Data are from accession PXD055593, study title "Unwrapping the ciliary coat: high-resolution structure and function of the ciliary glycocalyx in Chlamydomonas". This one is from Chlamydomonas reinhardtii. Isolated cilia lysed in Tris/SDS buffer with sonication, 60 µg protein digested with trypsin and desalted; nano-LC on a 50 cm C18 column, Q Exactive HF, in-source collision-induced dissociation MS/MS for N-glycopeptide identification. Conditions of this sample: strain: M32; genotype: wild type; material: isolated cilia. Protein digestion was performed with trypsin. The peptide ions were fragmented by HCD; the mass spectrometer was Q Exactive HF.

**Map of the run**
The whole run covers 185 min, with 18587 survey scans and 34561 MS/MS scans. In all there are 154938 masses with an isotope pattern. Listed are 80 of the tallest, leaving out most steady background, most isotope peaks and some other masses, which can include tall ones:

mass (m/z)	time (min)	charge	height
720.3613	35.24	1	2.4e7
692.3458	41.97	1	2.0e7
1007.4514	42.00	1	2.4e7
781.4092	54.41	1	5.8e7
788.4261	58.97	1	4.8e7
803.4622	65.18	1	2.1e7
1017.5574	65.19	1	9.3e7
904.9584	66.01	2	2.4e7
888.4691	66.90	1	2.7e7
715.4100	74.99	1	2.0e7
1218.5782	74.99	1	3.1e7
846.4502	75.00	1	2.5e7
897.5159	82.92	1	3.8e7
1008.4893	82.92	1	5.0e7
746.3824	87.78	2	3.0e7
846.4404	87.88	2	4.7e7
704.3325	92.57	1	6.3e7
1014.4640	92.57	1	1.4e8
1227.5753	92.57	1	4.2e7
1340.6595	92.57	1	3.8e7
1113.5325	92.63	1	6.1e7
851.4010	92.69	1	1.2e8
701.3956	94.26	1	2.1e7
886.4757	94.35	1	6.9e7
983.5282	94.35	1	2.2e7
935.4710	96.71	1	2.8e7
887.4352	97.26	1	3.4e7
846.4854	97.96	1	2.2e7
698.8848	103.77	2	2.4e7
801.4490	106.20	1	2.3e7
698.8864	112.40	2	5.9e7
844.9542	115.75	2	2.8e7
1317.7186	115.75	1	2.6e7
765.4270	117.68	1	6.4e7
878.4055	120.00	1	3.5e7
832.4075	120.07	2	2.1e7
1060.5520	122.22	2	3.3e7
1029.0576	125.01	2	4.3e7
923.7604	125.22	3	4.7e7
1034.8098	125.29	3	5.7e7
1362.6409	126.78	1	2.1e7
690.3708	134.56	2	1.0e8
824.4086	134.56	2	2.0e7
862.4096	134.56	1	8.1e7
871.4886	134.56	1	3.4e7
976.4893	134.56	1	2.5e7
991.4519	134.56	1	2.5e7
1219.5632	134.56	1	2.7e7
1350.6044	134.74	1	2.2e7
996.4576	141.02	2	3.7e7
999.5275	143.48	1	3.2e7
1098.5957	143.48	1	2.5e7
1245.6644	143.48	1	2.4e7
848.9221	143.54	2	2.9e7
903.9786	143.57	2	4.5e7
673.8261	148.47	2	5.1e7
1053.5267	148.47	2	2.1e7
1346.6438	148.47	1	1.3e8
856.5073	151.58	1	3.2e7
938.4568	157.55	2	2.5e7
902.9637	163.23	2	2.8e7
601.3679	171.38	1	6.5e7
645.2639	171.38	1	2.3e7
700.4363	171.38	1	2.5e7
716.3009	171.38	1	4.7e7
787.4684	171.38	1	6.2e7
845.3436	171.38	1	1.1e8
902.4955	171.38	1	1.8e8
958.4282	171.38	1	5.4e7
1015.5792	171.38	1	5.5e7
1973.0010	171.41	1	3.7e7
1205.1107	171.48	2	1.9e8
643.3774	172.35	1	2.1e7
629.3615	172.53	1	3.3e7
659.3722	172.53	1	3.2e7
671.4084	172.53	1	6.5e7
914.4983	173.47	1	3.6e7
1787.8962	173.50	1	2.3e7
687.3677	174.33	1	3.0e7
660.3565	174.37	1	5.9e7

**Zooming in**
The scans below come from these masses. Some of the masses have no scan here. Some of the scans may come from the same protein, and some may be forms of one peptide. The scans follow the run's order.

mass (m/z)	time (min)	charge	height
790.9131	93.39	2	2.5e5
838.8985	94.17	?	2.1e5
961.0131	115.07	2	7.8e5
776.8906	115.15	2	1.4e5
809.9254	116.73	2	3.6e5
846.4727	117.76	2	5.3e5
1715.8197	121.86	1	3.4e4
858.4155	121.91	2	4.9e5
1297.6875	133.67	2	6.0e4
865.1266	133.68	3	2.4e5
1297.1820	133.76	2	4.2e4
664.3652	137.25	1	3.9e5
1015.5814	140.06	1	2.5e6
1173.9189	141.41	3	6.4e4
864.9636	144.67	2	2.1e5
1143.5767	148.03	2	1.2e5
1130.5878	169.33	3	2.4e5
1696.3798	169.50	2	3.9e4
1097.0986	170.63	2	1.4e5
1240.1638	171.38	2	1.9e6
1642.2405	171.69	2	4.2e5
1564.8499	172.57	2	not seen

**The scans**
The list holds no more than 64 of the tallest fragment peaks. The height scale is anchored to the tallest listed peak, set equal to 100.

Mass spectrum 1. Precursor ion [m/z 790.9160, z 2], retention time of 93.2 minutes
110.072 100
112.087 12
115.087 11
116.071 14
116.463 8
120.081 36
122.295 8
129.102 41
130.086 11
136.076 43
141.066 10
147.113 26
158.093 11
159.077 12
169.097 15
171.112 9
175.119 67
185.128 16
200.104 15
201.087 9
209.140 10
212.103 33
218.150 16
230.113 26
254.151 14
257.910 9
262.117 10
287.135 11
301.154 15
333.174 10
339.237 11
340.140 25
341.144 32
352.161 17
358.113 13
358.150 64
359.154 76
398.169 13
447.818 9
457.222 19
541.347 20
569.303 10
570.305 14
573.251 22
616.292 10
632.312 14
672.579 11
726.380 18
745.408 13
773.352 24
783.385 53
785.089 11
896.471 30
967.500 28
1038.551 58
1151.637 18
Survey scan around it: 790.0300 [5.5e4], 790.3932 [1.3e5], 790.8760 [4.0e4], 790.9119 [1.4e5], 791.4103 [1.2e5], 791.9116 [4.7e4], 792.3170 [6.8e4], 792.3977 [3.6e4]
Matched peaks: 175.119 y1 +R, 783.385 y9, 896.471 y10 +L, 967.500 y11 +A, 1038.551 y12 +A, 1151.637 y13 +L, 159.077 b2 +AS, 230.113 b3 +A, 301.154 b4 +A, 158.093 y1-17, 141.066 b2-18, 212.103 b3-18, 200.104 int. AAG, 287.135 int. GSAA, 359.154 int. SAAE, 110.072 immonium H, 112.087 immonium R-17
Candidate peptides: {"ASAAELAALGSAAGHAGR": "99%"}
From: Uncharacterized protein (CHLRE_03g161550v5, A8IFZ1)

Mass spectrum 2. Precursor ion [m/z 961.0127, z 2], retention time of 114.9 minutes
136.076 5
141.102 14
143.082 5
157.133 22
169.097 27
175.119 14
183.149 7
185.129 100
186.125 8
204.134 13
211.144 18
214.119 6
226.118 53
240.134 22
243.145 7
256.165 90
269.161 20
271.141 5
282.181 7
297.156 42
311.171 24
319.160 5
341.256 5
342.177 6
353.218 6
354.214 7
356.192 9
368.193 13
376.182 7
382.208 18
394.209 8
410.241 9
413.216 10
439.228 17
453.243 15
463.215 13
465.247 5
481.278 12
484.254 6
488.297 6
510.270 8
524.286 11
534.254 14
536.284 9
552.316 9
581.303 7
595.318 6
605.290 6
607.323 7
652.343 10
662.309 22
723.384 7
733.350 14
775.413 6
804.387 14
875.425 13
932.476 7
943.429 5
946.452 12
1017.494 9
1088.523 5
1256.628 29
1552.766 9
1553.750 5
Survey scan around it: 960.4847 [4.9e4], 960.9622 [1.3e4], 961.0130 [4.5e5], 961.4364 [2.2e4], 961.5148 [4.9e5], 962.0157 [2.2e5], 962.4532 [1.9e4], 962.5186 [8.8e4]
Matched peaks: 204.134 y2 +GK, 319.160 y3 +D, 376.182 y4 +G, 463.215 y5 +S, 534.254 y6 +A, 605.290 y7 +A, 662.309 y8 +G, 733.350 y9 +A, 804.387 y10 +A, 875.425 y11 +A, 946.452 y12 +A, 1017.494 y13 +A, 1088.523 y14 +A, 1256.628 y16 +PA, 1552.766 y20, 185.129 b2 +IA, 256.165 b3 +A, 186.125 y2-18, 157.133 a2, 141.102 int. PA-28, 143.082 int. AA, 169.097 int. PA, 183.149 int. LP-28, 211.144 int. LP, 214.119 int. AAA, 226.118 int. PAG, 240.134 int. APA, 271.141 int. AAAG, 282.181 int. ALP, 297.156 int. PAGA, 311.171 int. APAA, 353.218 int. AALP, 382.208 int. PAAAA, 394.209 int. PAGAP, 453.243 int. PAAAAA, 465.247 int. PAGAPA
Candidate peptides: {"IAALPAGAPAAAAAAAGAASGDGK": "99%"}
From: Uncharacterized protein (CHLRE_03g161550v5, A8IFZ1)

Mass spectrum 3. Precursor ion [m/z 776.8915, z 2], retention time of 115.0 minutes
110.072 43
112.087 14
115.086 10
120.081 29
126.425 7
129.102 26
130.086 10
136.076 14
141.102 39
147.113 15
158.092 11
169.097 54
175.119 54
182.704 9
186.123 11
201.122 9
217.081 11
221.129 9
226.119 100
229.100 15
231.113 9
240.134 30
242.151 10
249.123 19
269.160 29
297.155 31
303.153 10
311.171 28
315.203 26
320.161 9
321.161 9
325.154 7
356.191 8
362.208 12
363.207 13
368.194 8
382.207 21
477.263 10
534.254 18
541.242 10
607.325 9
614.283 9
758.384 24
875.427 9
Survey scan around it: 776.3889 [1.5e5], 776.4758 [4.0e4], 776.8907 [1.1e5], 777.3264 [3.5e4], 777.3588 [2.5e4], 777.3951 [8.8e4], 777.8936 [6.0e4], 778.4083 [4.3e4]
Matched peaks: 147.113 y1 +K, 534.254 y6, 875.427 y11, 169.097 b2 +PA, 226.119 b3 +G, 297.155 b4 +A, 607.325 b8, 129.102 y1-18, 130.086 y1-17, 186.123 y2-18, 141.102 a2, 269.160 a4, 240.134 int. APA, 311.171 int. APAA, 382.207 int. PAAAA
Candidate peptides: {"PAGAPAAAAAAAGAASGDGK": "70%"}
From: Uncharacterized protein (CHLRE_03g161550v5, A8IFZ1), if the peptide is right

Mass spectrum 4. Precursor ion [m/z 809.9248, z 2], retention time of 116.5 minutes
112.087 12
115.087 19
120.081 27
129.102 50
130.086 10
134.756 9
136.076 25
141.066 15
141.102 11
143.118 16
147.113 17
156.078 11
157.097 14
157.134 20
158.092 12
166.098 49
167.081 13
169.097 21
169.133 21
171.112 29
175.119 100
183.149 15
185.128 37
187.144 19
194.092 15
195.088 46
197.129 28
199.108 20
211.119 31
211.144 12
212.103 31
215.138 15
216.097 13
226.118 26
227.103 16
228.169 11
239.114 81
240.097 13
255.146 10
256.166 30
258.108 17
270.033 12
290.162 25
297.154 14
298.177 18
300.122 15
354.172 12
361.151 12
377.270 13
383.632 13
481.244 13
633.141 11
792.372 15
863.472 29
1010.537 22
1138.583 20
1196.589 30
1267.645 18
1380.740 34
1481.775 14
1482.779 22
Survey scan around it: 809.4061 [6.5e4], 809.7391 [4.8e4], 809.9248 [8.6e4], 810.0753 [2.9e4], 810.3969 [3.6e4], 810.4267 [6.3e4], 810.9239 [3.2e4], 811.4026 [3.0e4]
Matched peaks: 175.119 y1 +R, 863.472 y8, 1010.537 y9 +F, 1267.645 y11 +EQ, 1380.740 y12 +L, 1481.775 y13 +T, 239.114 b2 +HT, 481.244 b4 +LE, 158.092 y1-17, 211.119 a2, 112.087 immonium R-17, 120.081 immonium F, 1482.779 y13 M+1
Candidate peptides: {"HTLEQFGVSQFGIR": "99%"}
From: Uncharacterized protein (CHLRE_12g509100v5, A8IKF1)

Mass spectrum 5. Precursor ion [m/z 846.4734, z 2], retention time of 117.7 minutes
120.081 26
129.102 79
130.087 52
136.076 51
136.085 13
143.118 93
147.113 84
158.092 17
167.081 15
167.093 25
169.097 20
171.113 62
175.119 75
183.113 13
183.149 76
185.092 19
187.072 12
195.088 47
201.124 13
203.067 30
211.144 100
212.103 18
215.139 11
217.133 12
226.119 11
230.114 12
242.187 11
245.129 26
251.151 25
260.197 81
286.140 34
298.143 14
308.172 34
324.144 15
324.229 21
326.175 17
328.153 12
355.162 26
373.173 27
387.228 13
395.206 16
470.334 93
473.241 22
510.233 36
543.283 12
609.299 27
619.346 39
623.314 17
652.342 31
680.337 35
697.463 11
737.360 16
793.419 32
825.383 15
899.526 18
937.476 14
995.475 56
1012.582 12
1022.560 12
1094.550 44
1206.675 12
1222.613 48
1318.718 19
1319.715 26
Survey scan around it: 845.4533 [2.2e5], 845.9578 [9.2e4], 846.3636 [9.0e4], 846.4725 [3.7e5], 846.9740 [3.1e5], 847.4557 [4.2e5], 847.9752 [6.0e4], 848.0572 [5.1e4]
Matched peaks: 147.113 y1 +K, 260.197 y2 +L, 470.334 y4 +PL, 697.463 y6 +VQ, 899.526 y8 +SD, 1206.675 y11 +GHL, 171.113 b2 +AV, 286.140 b3 +D, 373.173 b4 +S, 543.283 b6 +IG, 680.337 b7 +H, 793.419 b8 +L, 995.475 b10 +SD, 1094.550 b11 +V, 1222.613 b12 +Q, 129.102 y1-18, 130.087 y1-17, 242.187 y2-18, 355.162 b4-18, 143.118 a2, 652.342 a7, 167.093 int. GH-28, 183.113 int. SI-18, 183.149 int. PL-28, 195.088 int. GH, 201.124 int. SI, 203.067 int. DS, 211.144 int. PL, 226.119 int. QP, 251.151 int. HL, 308.172 int. IGH, 324.229 int. PLL, 395.206 int. SIGH
Candidate peptides: {"AVDSIGHLSDVQPLLK": "99%"}
From: Uncharacterized protein (CHLRE_03g161550v5, A8IFZ1)

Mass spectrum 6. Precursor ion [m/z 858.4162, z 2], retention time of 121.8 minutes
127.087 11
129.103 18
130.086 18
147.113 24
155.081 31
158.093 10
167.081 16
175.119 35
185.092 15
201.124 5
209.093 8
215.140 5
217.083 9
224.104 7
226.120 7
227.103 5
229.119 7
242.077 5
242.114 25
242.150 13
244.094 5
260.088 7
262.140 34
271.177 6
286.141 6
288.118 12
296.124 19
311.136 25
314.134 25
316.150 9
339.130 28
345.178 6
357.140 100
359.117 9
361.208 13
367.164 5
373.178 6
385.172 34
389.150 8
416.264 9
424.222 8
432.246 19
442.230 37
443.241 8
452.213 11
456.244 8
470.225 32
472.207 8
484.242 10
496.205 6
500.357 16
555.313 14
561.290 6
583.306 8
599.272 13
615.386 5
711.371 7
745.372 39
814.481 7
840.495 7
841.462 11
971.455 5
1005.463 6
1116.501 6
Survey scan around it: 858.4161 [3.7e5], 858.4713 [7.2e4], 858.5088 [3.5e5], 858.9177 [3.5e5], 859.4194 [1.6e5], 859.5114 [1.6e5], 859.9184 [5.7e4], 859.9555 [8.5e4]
Matched peaks: 147.113 y1 +K, 262.140 y2 +D, 1005.463 y9, 217.083 b2 +DT, 314.134 b3 +P, 385.172 b4 +A, 484.242 b5 +V, 711.371 b7 +LN, 129.103 y1-18, 130.086 y1-17, 296.124 b3-18, 367.164 b4-18, 286.141 a3, 456.244 a5
Candidate peptides: {"DTPAVLNVVVGC[Carbamidomethyl]NDDK": "90%"}
From: glyceraldehyde-3-phosphate dehydrogenase (NADP(+)) (phosphorylating) (CHLRE_07g354200v5, A8JFT3)

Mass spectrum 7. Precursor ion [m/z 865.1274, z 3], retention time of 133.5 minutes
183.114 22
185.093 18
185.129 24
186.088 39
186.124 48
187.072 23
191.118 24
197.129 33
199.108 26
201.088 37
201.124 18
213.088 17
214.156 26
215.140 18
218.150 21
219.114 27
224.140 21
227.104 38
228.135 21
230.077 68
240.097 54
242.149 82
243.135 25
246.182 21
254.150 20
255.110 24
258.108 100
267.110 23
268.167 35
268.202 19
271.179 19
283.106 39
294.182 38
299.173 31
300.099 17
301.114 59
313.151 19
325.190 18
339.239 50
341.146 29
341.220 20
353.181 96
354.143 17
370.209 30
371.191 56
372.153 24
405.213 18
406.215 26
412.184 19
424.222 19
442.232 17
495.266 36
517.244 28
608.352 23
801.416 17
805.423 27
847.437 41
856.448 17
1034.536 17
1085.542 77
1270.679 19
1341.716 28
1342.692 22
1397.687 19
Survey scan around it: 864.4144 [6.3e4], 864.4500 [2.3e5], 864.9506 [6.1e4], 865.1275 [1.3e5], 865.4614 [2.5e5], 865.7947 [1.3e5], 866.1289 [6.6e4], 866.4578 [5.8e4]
Matched peaks: 246.182 y2 +VK, 1085.542 y10, 1270.679 y12 +GK, 1341.716 y13 +A, 187.072 b2 +AD, 301.114 b4 +GG, 372.153 b5 +A, 856.448 y8-17, 283.106 b4-18, 354.143 b5-18
Candidate peptides: {"ADGGALEQLQVAVAGKPDQAALDEVK": "90%"}
From: Uncharacterized protein (CHLRE_03g161550v5, A8IFZ1)

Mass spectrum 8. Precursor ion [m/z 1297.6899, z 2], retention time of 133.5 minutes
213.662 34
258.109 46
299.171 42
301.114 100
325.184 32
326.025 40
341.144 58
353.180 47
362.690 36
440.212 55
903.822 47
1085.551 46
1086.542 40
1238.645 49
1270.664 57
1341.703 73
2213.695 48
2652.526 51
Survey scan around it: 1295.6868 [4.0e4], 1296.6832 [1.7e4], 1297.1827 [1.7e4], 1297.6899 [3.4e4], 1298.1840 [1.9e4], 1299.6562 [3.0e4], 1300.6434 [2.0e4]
Matched peaks: 1085.551 y10, 1270.664 y12 +GK, 1341.703 y13 +A, 301.114 b4, 299.171 int. QVA, 341.144 int. PDQ
Candidate peptides: {"ADGGALEQLQVAVAGKPDQAALDEVK with an M+1 precursor": "60%"}
From: Uncharacterized protein (CHLRE_03g161550v5, A8IFZ1), if the peptide is right

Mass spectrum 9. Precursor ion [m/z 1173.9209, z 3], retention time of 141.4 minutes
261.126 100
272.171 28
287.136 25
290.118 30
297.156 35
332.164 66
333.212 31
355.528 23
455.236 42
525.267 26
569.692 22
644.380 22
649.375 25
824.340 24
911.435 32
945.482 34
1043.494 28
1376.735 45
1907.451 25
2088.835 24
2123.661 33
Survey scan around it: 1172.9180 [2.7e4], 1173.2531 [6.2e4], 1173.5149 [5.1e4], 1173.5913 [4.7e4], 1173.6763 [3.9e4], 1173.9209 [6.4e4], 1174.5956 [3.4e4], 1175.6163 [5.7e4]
Matched peaks: 333.212 y3 +SVK, 261.126 b2 +LM[Oxidation], 332.164 b3 +A, 945.482 b10, 287.136 int. AAGS, 290.118 int. M[Oxidation]AA, 297.156 int. PAAG
Candidate peptides: {"LM[Oxidation]AATALDAAGSAAPAAGGEGGEGKPAAGGFSNLLDSVK with an M+3 precursor": "50%", "LM[Oxidation]AATALDAAGSAAPAAGGEGGEGKPAAGGFSN[Deamidated]LLDSVK with an M+2 precursor": "10%"}
Deamidation and a 13C precursor both add about 1 Da.
From: Uncharacterized protein (CHLRE_03g161550v5, A8IFZ1), if the peptide is right

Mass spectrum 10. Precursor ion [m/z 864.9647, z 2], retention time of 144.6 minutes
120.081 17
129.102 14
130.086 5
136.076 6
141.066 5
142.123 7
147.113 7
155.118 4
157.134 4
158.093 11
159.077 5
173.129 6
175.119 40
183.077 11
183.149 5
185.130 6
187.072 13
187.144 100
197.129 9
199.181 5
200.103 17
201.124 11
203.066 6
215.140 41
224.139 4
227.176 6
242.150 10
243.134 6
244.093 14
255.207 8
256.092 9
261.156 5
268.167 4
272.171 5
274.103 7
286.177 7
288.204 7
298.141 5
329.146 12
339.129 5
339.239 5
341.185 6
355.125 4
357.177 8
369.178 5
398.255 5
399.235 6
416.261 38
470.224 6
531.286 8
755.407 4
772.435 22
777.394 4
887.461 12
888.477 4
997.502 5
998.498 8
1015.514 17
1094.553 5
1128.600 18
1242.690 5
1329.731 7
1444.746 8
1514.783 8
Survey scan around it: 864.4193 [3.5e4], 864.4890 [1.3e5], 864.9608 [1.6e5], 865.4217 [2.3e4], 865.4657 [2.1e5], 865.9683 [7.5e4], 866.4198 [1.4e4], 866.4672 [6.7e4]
Matched peaks: 175.119 y1 +R, 288.204 y2 +L, 416.261 y3 +Q, 531.286 y4 +D, 772.435 y6 +QI, 887.461 y7 +D, 1015.514 y8 +Q, 1128.600 y9 +L, 1514.783 y13, 215.140 b2 +TI, 286.177 b3 +A, 158.093 y1-17, 398.255 y3-18, 399.235 y3-17, 755.407 y6-17, 997.502 y8-18, 998.498 y8-17, 197.129 b2-18, 268.167 b3-18, 470.224 b5-18, 187.144 a2, 157.134 int. IA-28, 159.077 int. AD-28, 173.129 int. SL-28, 185.130 int. IA, 187.072 int. AD, 199.181 int. LL-28, 201.124 int. SL, 203.066 int. DS, 227.176 int. LL, 242.150 int. LQ, 244.093 int. QD, 256.092 int. ADS-18, 274.103 int. ADS, 357.177 int. LQD
Candidate peptides: {"TIADSLLQDQIDQLR": "99%"}
From: Uncharacterized protein (CHLRE_03g161550v5, A8IFZ1)

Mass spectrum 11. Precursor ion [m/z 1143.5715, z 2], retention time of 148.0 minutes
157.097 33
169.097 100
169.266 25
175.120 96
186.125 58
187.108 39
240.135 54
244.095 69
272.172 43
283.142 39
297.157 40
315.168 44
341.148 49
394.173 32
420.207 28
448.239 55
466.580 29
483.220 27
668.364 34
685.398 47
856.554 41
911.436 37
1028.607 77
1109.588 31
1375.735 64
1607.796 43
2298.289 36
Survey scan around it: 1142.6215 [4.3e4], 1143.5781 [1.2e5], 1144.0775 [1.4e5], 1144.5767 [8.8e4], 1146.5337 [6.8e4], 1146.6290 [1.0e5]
Matched peaks: 448.239 y4, 1375.735 y14, 169.097 b2 +PA, 240.135 b3 +A, 297.157 b4 +G, 483.220 b6 +GE, 911.436 b11, 244.095 int. GGE, 315.168 int. EGK
Candidate peptides: {"PAAGGEGGEGKPAAGGFSNLLDSVK": "90%"}
From: Uncharacterized protein (CHLRE_03g161550v5, A8IFZ1)

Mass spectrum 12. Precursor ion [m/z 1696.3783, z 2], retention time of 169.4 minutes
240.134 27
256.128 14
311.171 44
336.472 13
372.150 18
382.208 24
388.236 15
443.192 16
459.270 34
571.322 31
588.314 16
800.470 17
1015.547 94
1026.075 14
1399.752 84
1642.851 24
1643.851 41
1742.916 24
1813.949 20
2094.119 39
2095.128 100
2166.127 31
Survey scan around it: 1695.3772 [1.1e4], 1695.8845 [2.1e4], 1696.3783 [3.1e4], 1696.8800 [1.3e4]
Matched peaks: 388.236 y3 +VNR, 459.270 y4 +A, 588.314 y5 +E, 800.470 y7 +LV, 1015.547 y10 +SGA, 1399.752 y14, 1642.851 y17 +GAD, 2094.119 y22, 240.134 int. PAA, 311.171 int. PAAA, 382.208 int. PAAAA, 1643.851 y17 M+1, 2095.128 y22 M+1
Candidate peptides: {"AGVSPAAAAGGDAASAAPALAVGADGLVDSGALVEAVNR with an M+2 precursor": "60%"}
From: Uncharacterized protein (CHLRE_03g161550v5, A8IFZ1), if the peptide is right

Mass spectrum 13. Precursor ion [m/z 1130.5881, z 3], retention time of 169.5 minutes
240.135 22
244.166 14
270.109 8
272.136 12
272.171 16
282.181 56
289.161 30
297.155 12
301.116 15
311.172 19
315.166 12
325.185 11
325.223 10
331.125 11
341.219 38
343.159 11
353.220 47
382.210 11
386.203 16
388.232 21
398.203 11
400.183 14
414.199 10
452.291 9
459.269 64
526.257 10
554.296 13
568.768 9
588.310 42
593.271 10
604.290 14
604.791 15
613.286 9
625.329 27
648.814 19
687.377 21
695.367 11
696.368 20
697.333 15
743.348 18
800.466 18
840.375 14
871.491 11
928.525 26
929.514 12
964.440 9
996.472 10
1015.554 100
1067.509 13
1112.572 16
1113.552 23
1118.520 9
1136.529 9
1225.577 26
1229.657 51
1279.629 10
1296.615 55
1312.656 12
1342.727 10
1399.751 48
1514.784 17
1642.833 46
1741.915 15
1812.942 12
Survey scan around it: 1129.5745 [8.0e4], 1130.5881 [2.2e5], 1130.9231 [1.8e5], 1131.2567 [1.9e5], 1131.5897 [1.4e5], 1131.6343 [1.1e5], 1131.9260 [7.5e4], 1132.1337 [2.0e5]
Matched peaks: 289.161 y2 +NR, 388.232 y3 +V, 459.269 y4 +A, 588.310 y5 +E, 687.377 y6 +V, 800.466 y7 +L, 871.491 y8 +A, 928.525 y9 +G, 1015.554 y10 +S, 1229.657 y12 +VD, 1342.727 y13 +L, 1399.751 y14 +G, 1514.784 y15 +D, 1642.833 y17 +GA, 1741.915 y18 +V, 1812.942 y19 +A, 315.166 b4, 554.296 b7 +PAA, 625.329 b8 +A, 696.368 b9 +A, 996.472 b13, 1067.509 b14 +A, 1225.577 b16 +SA, 1296.615 b17 +A, 272.136 y2-17, 1112.572 y11-18, 1113.552 y11-17, 297.155 b4-18, 1136.529 b15-18, 240.135 int. PAA, 282.181 int. PAL, 301.116 int. AGGD, 311.172 int. PAAA, 331.125 int. DSGA, 341.219 int. LAVG, 343.159 int. VGAD, 353.220 int. APAL, 382.210 int. PAAAA, 414.199 int. EAVN
Candidate peptides: {"AGVSPAAAAGGDAASAAPALAVGADGLVDSGALVEAVNR": "98%"}
From: Uncharacterized protein (CHLRE_03g161550v5, A8IFZ1)

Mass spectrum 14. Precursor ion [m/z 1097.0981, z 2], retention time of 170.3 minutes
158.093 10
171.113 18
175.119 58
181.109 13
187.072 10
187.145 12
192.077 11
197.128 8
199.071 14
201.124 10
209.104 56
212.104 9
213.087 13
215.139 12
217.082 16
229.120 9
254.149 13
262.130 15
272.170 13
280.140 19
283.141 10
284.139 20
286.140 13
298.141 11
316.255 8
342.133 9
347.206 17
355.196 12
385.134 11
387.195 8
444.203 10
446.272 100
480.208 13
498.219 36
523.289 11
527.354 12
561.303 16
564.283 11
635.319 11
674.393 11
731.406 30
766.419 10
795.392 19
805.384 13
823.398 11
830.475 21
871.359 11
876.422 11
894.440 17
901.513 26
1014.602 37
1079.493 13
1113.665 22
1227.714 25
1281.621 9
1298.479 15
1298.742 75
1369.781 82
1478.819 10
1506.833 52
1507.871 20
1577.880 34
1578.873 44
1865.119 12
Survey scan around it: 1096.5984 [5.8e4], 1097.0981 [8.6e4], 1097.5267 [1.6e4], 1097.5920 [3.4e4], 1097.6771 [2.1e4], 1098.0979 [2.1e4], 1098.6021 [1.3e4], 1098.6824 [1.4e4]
Matched peaks: 175.119 y1 +R, 347.206 y3 +AT, 446.272 y4 +V, 561.303 y5 +D, 674.393 y6 +L, 731.406 y7 +G, 830.475 y8 +V, 901.513 y9 +A, 1014.602 y10 +L, 1113.665 y11 +V, 1227.714 y12 +N, 1298.742 y13 +A, 1369.781 y14 +A, 1506.833 y15 +H, 1577.880 y16 +A, 187.072 b2 +EG, 823.398 b8, 894.440 b9 +A, 1079.493 b11 +AN, 158.093 y1-17, 498.219 b5-18, 805.384 b8-18, 876.422 b9-18, 171.113 int. GL, 181.109 int. AH-28, 199.071 int. DT-18, 201.124 int. TV, 209.104 int. AH, 217.082 int. DT, 229.120 int. LD, 280.140 int. AHA, 286.140 int. GLD, 1578.873 y16 M+1
Candidate peptides: {"EGLDTVAHAANVLAVGLDVATR with an M+1 precursor": "99%"}
From: Uncharacterized protein (CHLRE_03g161550v5, A8IFZ1)

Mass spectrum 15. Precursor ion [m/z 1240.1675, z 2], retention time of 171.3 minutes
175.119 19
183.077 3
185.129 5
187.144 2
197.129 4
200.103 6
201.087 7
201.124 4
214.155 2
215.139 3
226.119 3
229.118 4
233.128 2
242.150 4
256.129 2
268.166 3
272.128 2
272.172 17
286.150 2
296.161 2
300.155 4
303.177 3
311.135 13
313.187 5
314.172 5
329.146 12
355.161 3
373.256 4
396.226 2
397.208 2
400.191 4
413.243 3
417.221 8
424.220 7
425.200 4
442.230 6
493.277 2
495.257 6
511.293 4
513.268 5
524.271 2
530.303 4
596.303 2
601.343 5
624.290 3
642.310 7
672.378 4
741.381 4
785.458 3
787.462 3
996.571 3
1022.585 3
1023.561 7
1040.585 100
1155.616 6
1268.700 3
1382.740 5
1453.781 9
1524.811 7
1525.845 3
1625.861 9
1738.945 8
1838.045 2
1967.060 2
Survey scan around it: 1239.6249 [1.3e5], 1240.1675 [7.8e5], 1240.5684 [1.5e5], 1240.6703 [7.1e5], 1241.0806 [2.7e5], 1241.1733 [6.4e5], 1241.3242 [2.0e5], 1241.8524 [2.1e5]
Matched peaks: 175.119 y1 +R, 303.177 y2 +Q, 417.221 y3 +N, 530.303 y4 +I, 601.343 y5 +A, 672.378 y6 +A, 785.458 y7 +L, 1040.585 y10 +PGT, 1155.616 y11 +D, 1268.700 y12 +L, 1382.740 y13 +N, 1453.781 y14 +A, 1524.811 y15 +A, 1625.861 y16 +T, 1738.945 y17 +L, 1967.060 y19 +EV, 201.087 b2 +EA, 329.146 b3 +Q, 442.230 b4 +L, 513.268 b5 +A, 642.310 b6 +E, 741.381 b7 +V, 286.150 y2-17, 400.191 y3-17, 1022.585 y10-18, 1023.561 y10-17, 183.077 b2-18, 311.135 b3-18, 424.220 b4-18, 425.200 b4-17, 495.257 b5-18, 185.129 int. LA, 187.144 int. LT-28, 197.129 int. LT-18, 200.103 int. AQ, 201.124 int. EV-28, 214.155 int. QL-28, 215.139 int. LT, 229.118 int. EV, 242.150 int. QL, 256.129 int. PGT, 296.161 int. LAE-18, 300.155 int. AEV, 313.187 int. AQL, 314.172 int. LAE, 413.243 int. LAEV
Candidate peptides: {"EAQLAEVLTAANLDPGTLAAINQR": "99%"}
From: Dynein regulatory complex subunit 4 (DRC4, Q7XJ96)

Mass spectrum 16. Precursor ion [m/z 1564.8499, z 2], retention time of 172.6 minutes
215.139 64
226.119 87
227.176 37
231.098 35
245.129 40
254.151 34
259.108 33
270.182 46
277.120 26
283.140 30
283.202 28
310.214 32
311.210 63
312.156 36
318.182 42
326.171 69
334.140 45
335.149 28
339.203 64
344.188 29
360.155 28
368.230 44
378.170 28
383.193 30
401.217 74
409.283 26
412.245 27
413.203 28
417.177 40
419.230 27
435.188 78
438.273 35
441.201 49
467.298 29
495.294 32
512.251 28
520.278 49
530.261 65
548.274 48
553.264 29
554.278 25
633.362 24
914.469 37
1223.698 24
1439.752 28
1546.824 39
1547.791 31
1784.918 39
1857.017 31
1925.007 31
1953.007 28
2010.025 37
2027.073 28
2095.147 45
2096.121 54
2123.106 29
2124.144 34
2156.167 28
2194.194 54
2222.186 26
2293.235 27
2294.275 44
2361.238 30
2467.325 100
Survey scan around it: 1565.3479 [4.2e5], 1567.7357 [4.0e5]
Matched peaks: 1857.017 y19, 2156.167 y22 +ELG, 2467.325 y25 +PVD, 215.139 b2 +LT, 344.188 b3 +E, 548.274 b5 +FG, 1439.752 y16-17, 326.171 b3-18, 530.261 b5-18, 520.278 a5
Candidate peptides: {"LTEFGIPVDELGFRPLVTNTSTGPAGLVVGA with an M+1 precursor": "60%"}
From: Dynein regulatory complex subunit 4 (DRC4, Q7XJ96), if the peptide is right

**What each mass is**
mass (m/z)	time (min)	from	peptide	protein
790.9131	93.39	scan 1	ASAAELAALGSAAGHAGR	Uncharacterized protein (A8IFZ1)
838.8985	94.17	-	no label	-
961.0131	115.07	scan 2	IAALPAGAPAAAAAAAGAASGDGK	Uncharacterized protein (A8IFZ1)
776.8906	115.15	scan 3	PAGAPAAAAAAAGAASGDGK (uncertain)	Uncharacterized protein (A8IFZ1), if the peptide is right
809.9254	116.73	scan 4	HTLEQFGVSQFGIR	Uncharacterized protein (A8IKF1)
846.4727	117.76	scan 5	AVDSIGHLSDVQPLLK	Uncharacterized protein (A8IFZ1)
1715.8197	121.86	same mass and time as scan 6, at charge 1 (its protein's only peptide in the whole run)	DTPAVLNVVVGC[Carbamidomethyl]NDDK	glyceraldehyde-3-phosphate dehydrogenase (NADP(+)) (phosphorylating) (A8JFT3) (rests on one peptide)
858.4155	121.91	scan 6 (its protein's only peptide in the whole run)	DTPAVLNVVVGC[Carbamidomethyl]NDDK	glyceraldehyde-3-phosphate dehydrogenase (NADP(+)) (phosphorylating) (A8JFT3) (rests on one peptide)
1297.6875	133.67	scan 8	ADGGALEQLQVAVAGKPDQAALDEVK with an M+1 precursor (uncertain)	Uncharacterized protein (A8IFZ1), if the peptide is right
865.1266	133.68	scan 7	ADGGALEQLQVAVAGKPDQAALDEVK	Uncharacterized protein (A8IFZ1)
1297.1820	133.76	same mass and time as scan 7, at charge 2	ADGGALEQLQVAVAGKPDQAALDEVK	Uncharacterized protein (A8IFZ1)
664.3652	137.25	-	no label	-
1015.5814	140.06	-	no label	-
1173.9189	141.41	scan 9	LM[Oxidation]AATALDAAGSAAPAAGGEGGEGKPAAGGFSNLLDSVK with an M+3 precursor (only a guess)	Uncharacterized protein (A8IFZ1), if the peptide is right
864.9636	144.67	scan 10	TIADSLLQDQIDQLR	Uncharacterized protein (A8IFZ1)
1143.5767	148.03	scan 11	PAAGGEGGEGKPAAGGFSNLLDSVK	Uncharacterized protein (A8IFZ1)
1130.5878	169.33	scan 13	AGVSPAAAAGGDAASAAPALAVGADGLVDSGALVEAVNR	Uncharacterized protein (A8IFZ1)
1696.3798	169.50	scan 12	AGVSPAAAAGGDAASAAPALAVGADGLVDSGALVEAVNR with an M+2 precursor (uncertain)	Uncharacterized protein (A8IFZ1), if the peptide is right
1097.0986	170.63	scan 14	EGLDTVAHAANVLAVGLDVATR with an M+1 precursor	Uncharacterized protein (A8IFZ1)
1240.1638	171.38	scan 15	EAQLAEVLTAANLDPGTLAAINQR	DRC4
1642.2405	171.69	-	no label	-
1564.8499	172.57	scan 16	LTEFGIPVDELGFRPLVTNTSTGPAGLVVGA with an M+1 precursor (uncertain)	DRC4, if the peptide is right

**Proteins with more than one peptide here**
- Scans 1, 2, 5, 7, 10, 11, 13 and 14: 8 peptides of Uncharacterized protein (CHLRE_03g161550v5, A8IFZ1). These scans cover residues 44-58, 211-249, 365-380, 425-448, 587-612, 627-651, 690-707 and 795-816 of its 1122 residues. Scans 3, 8, 9 and 12 may belong here too.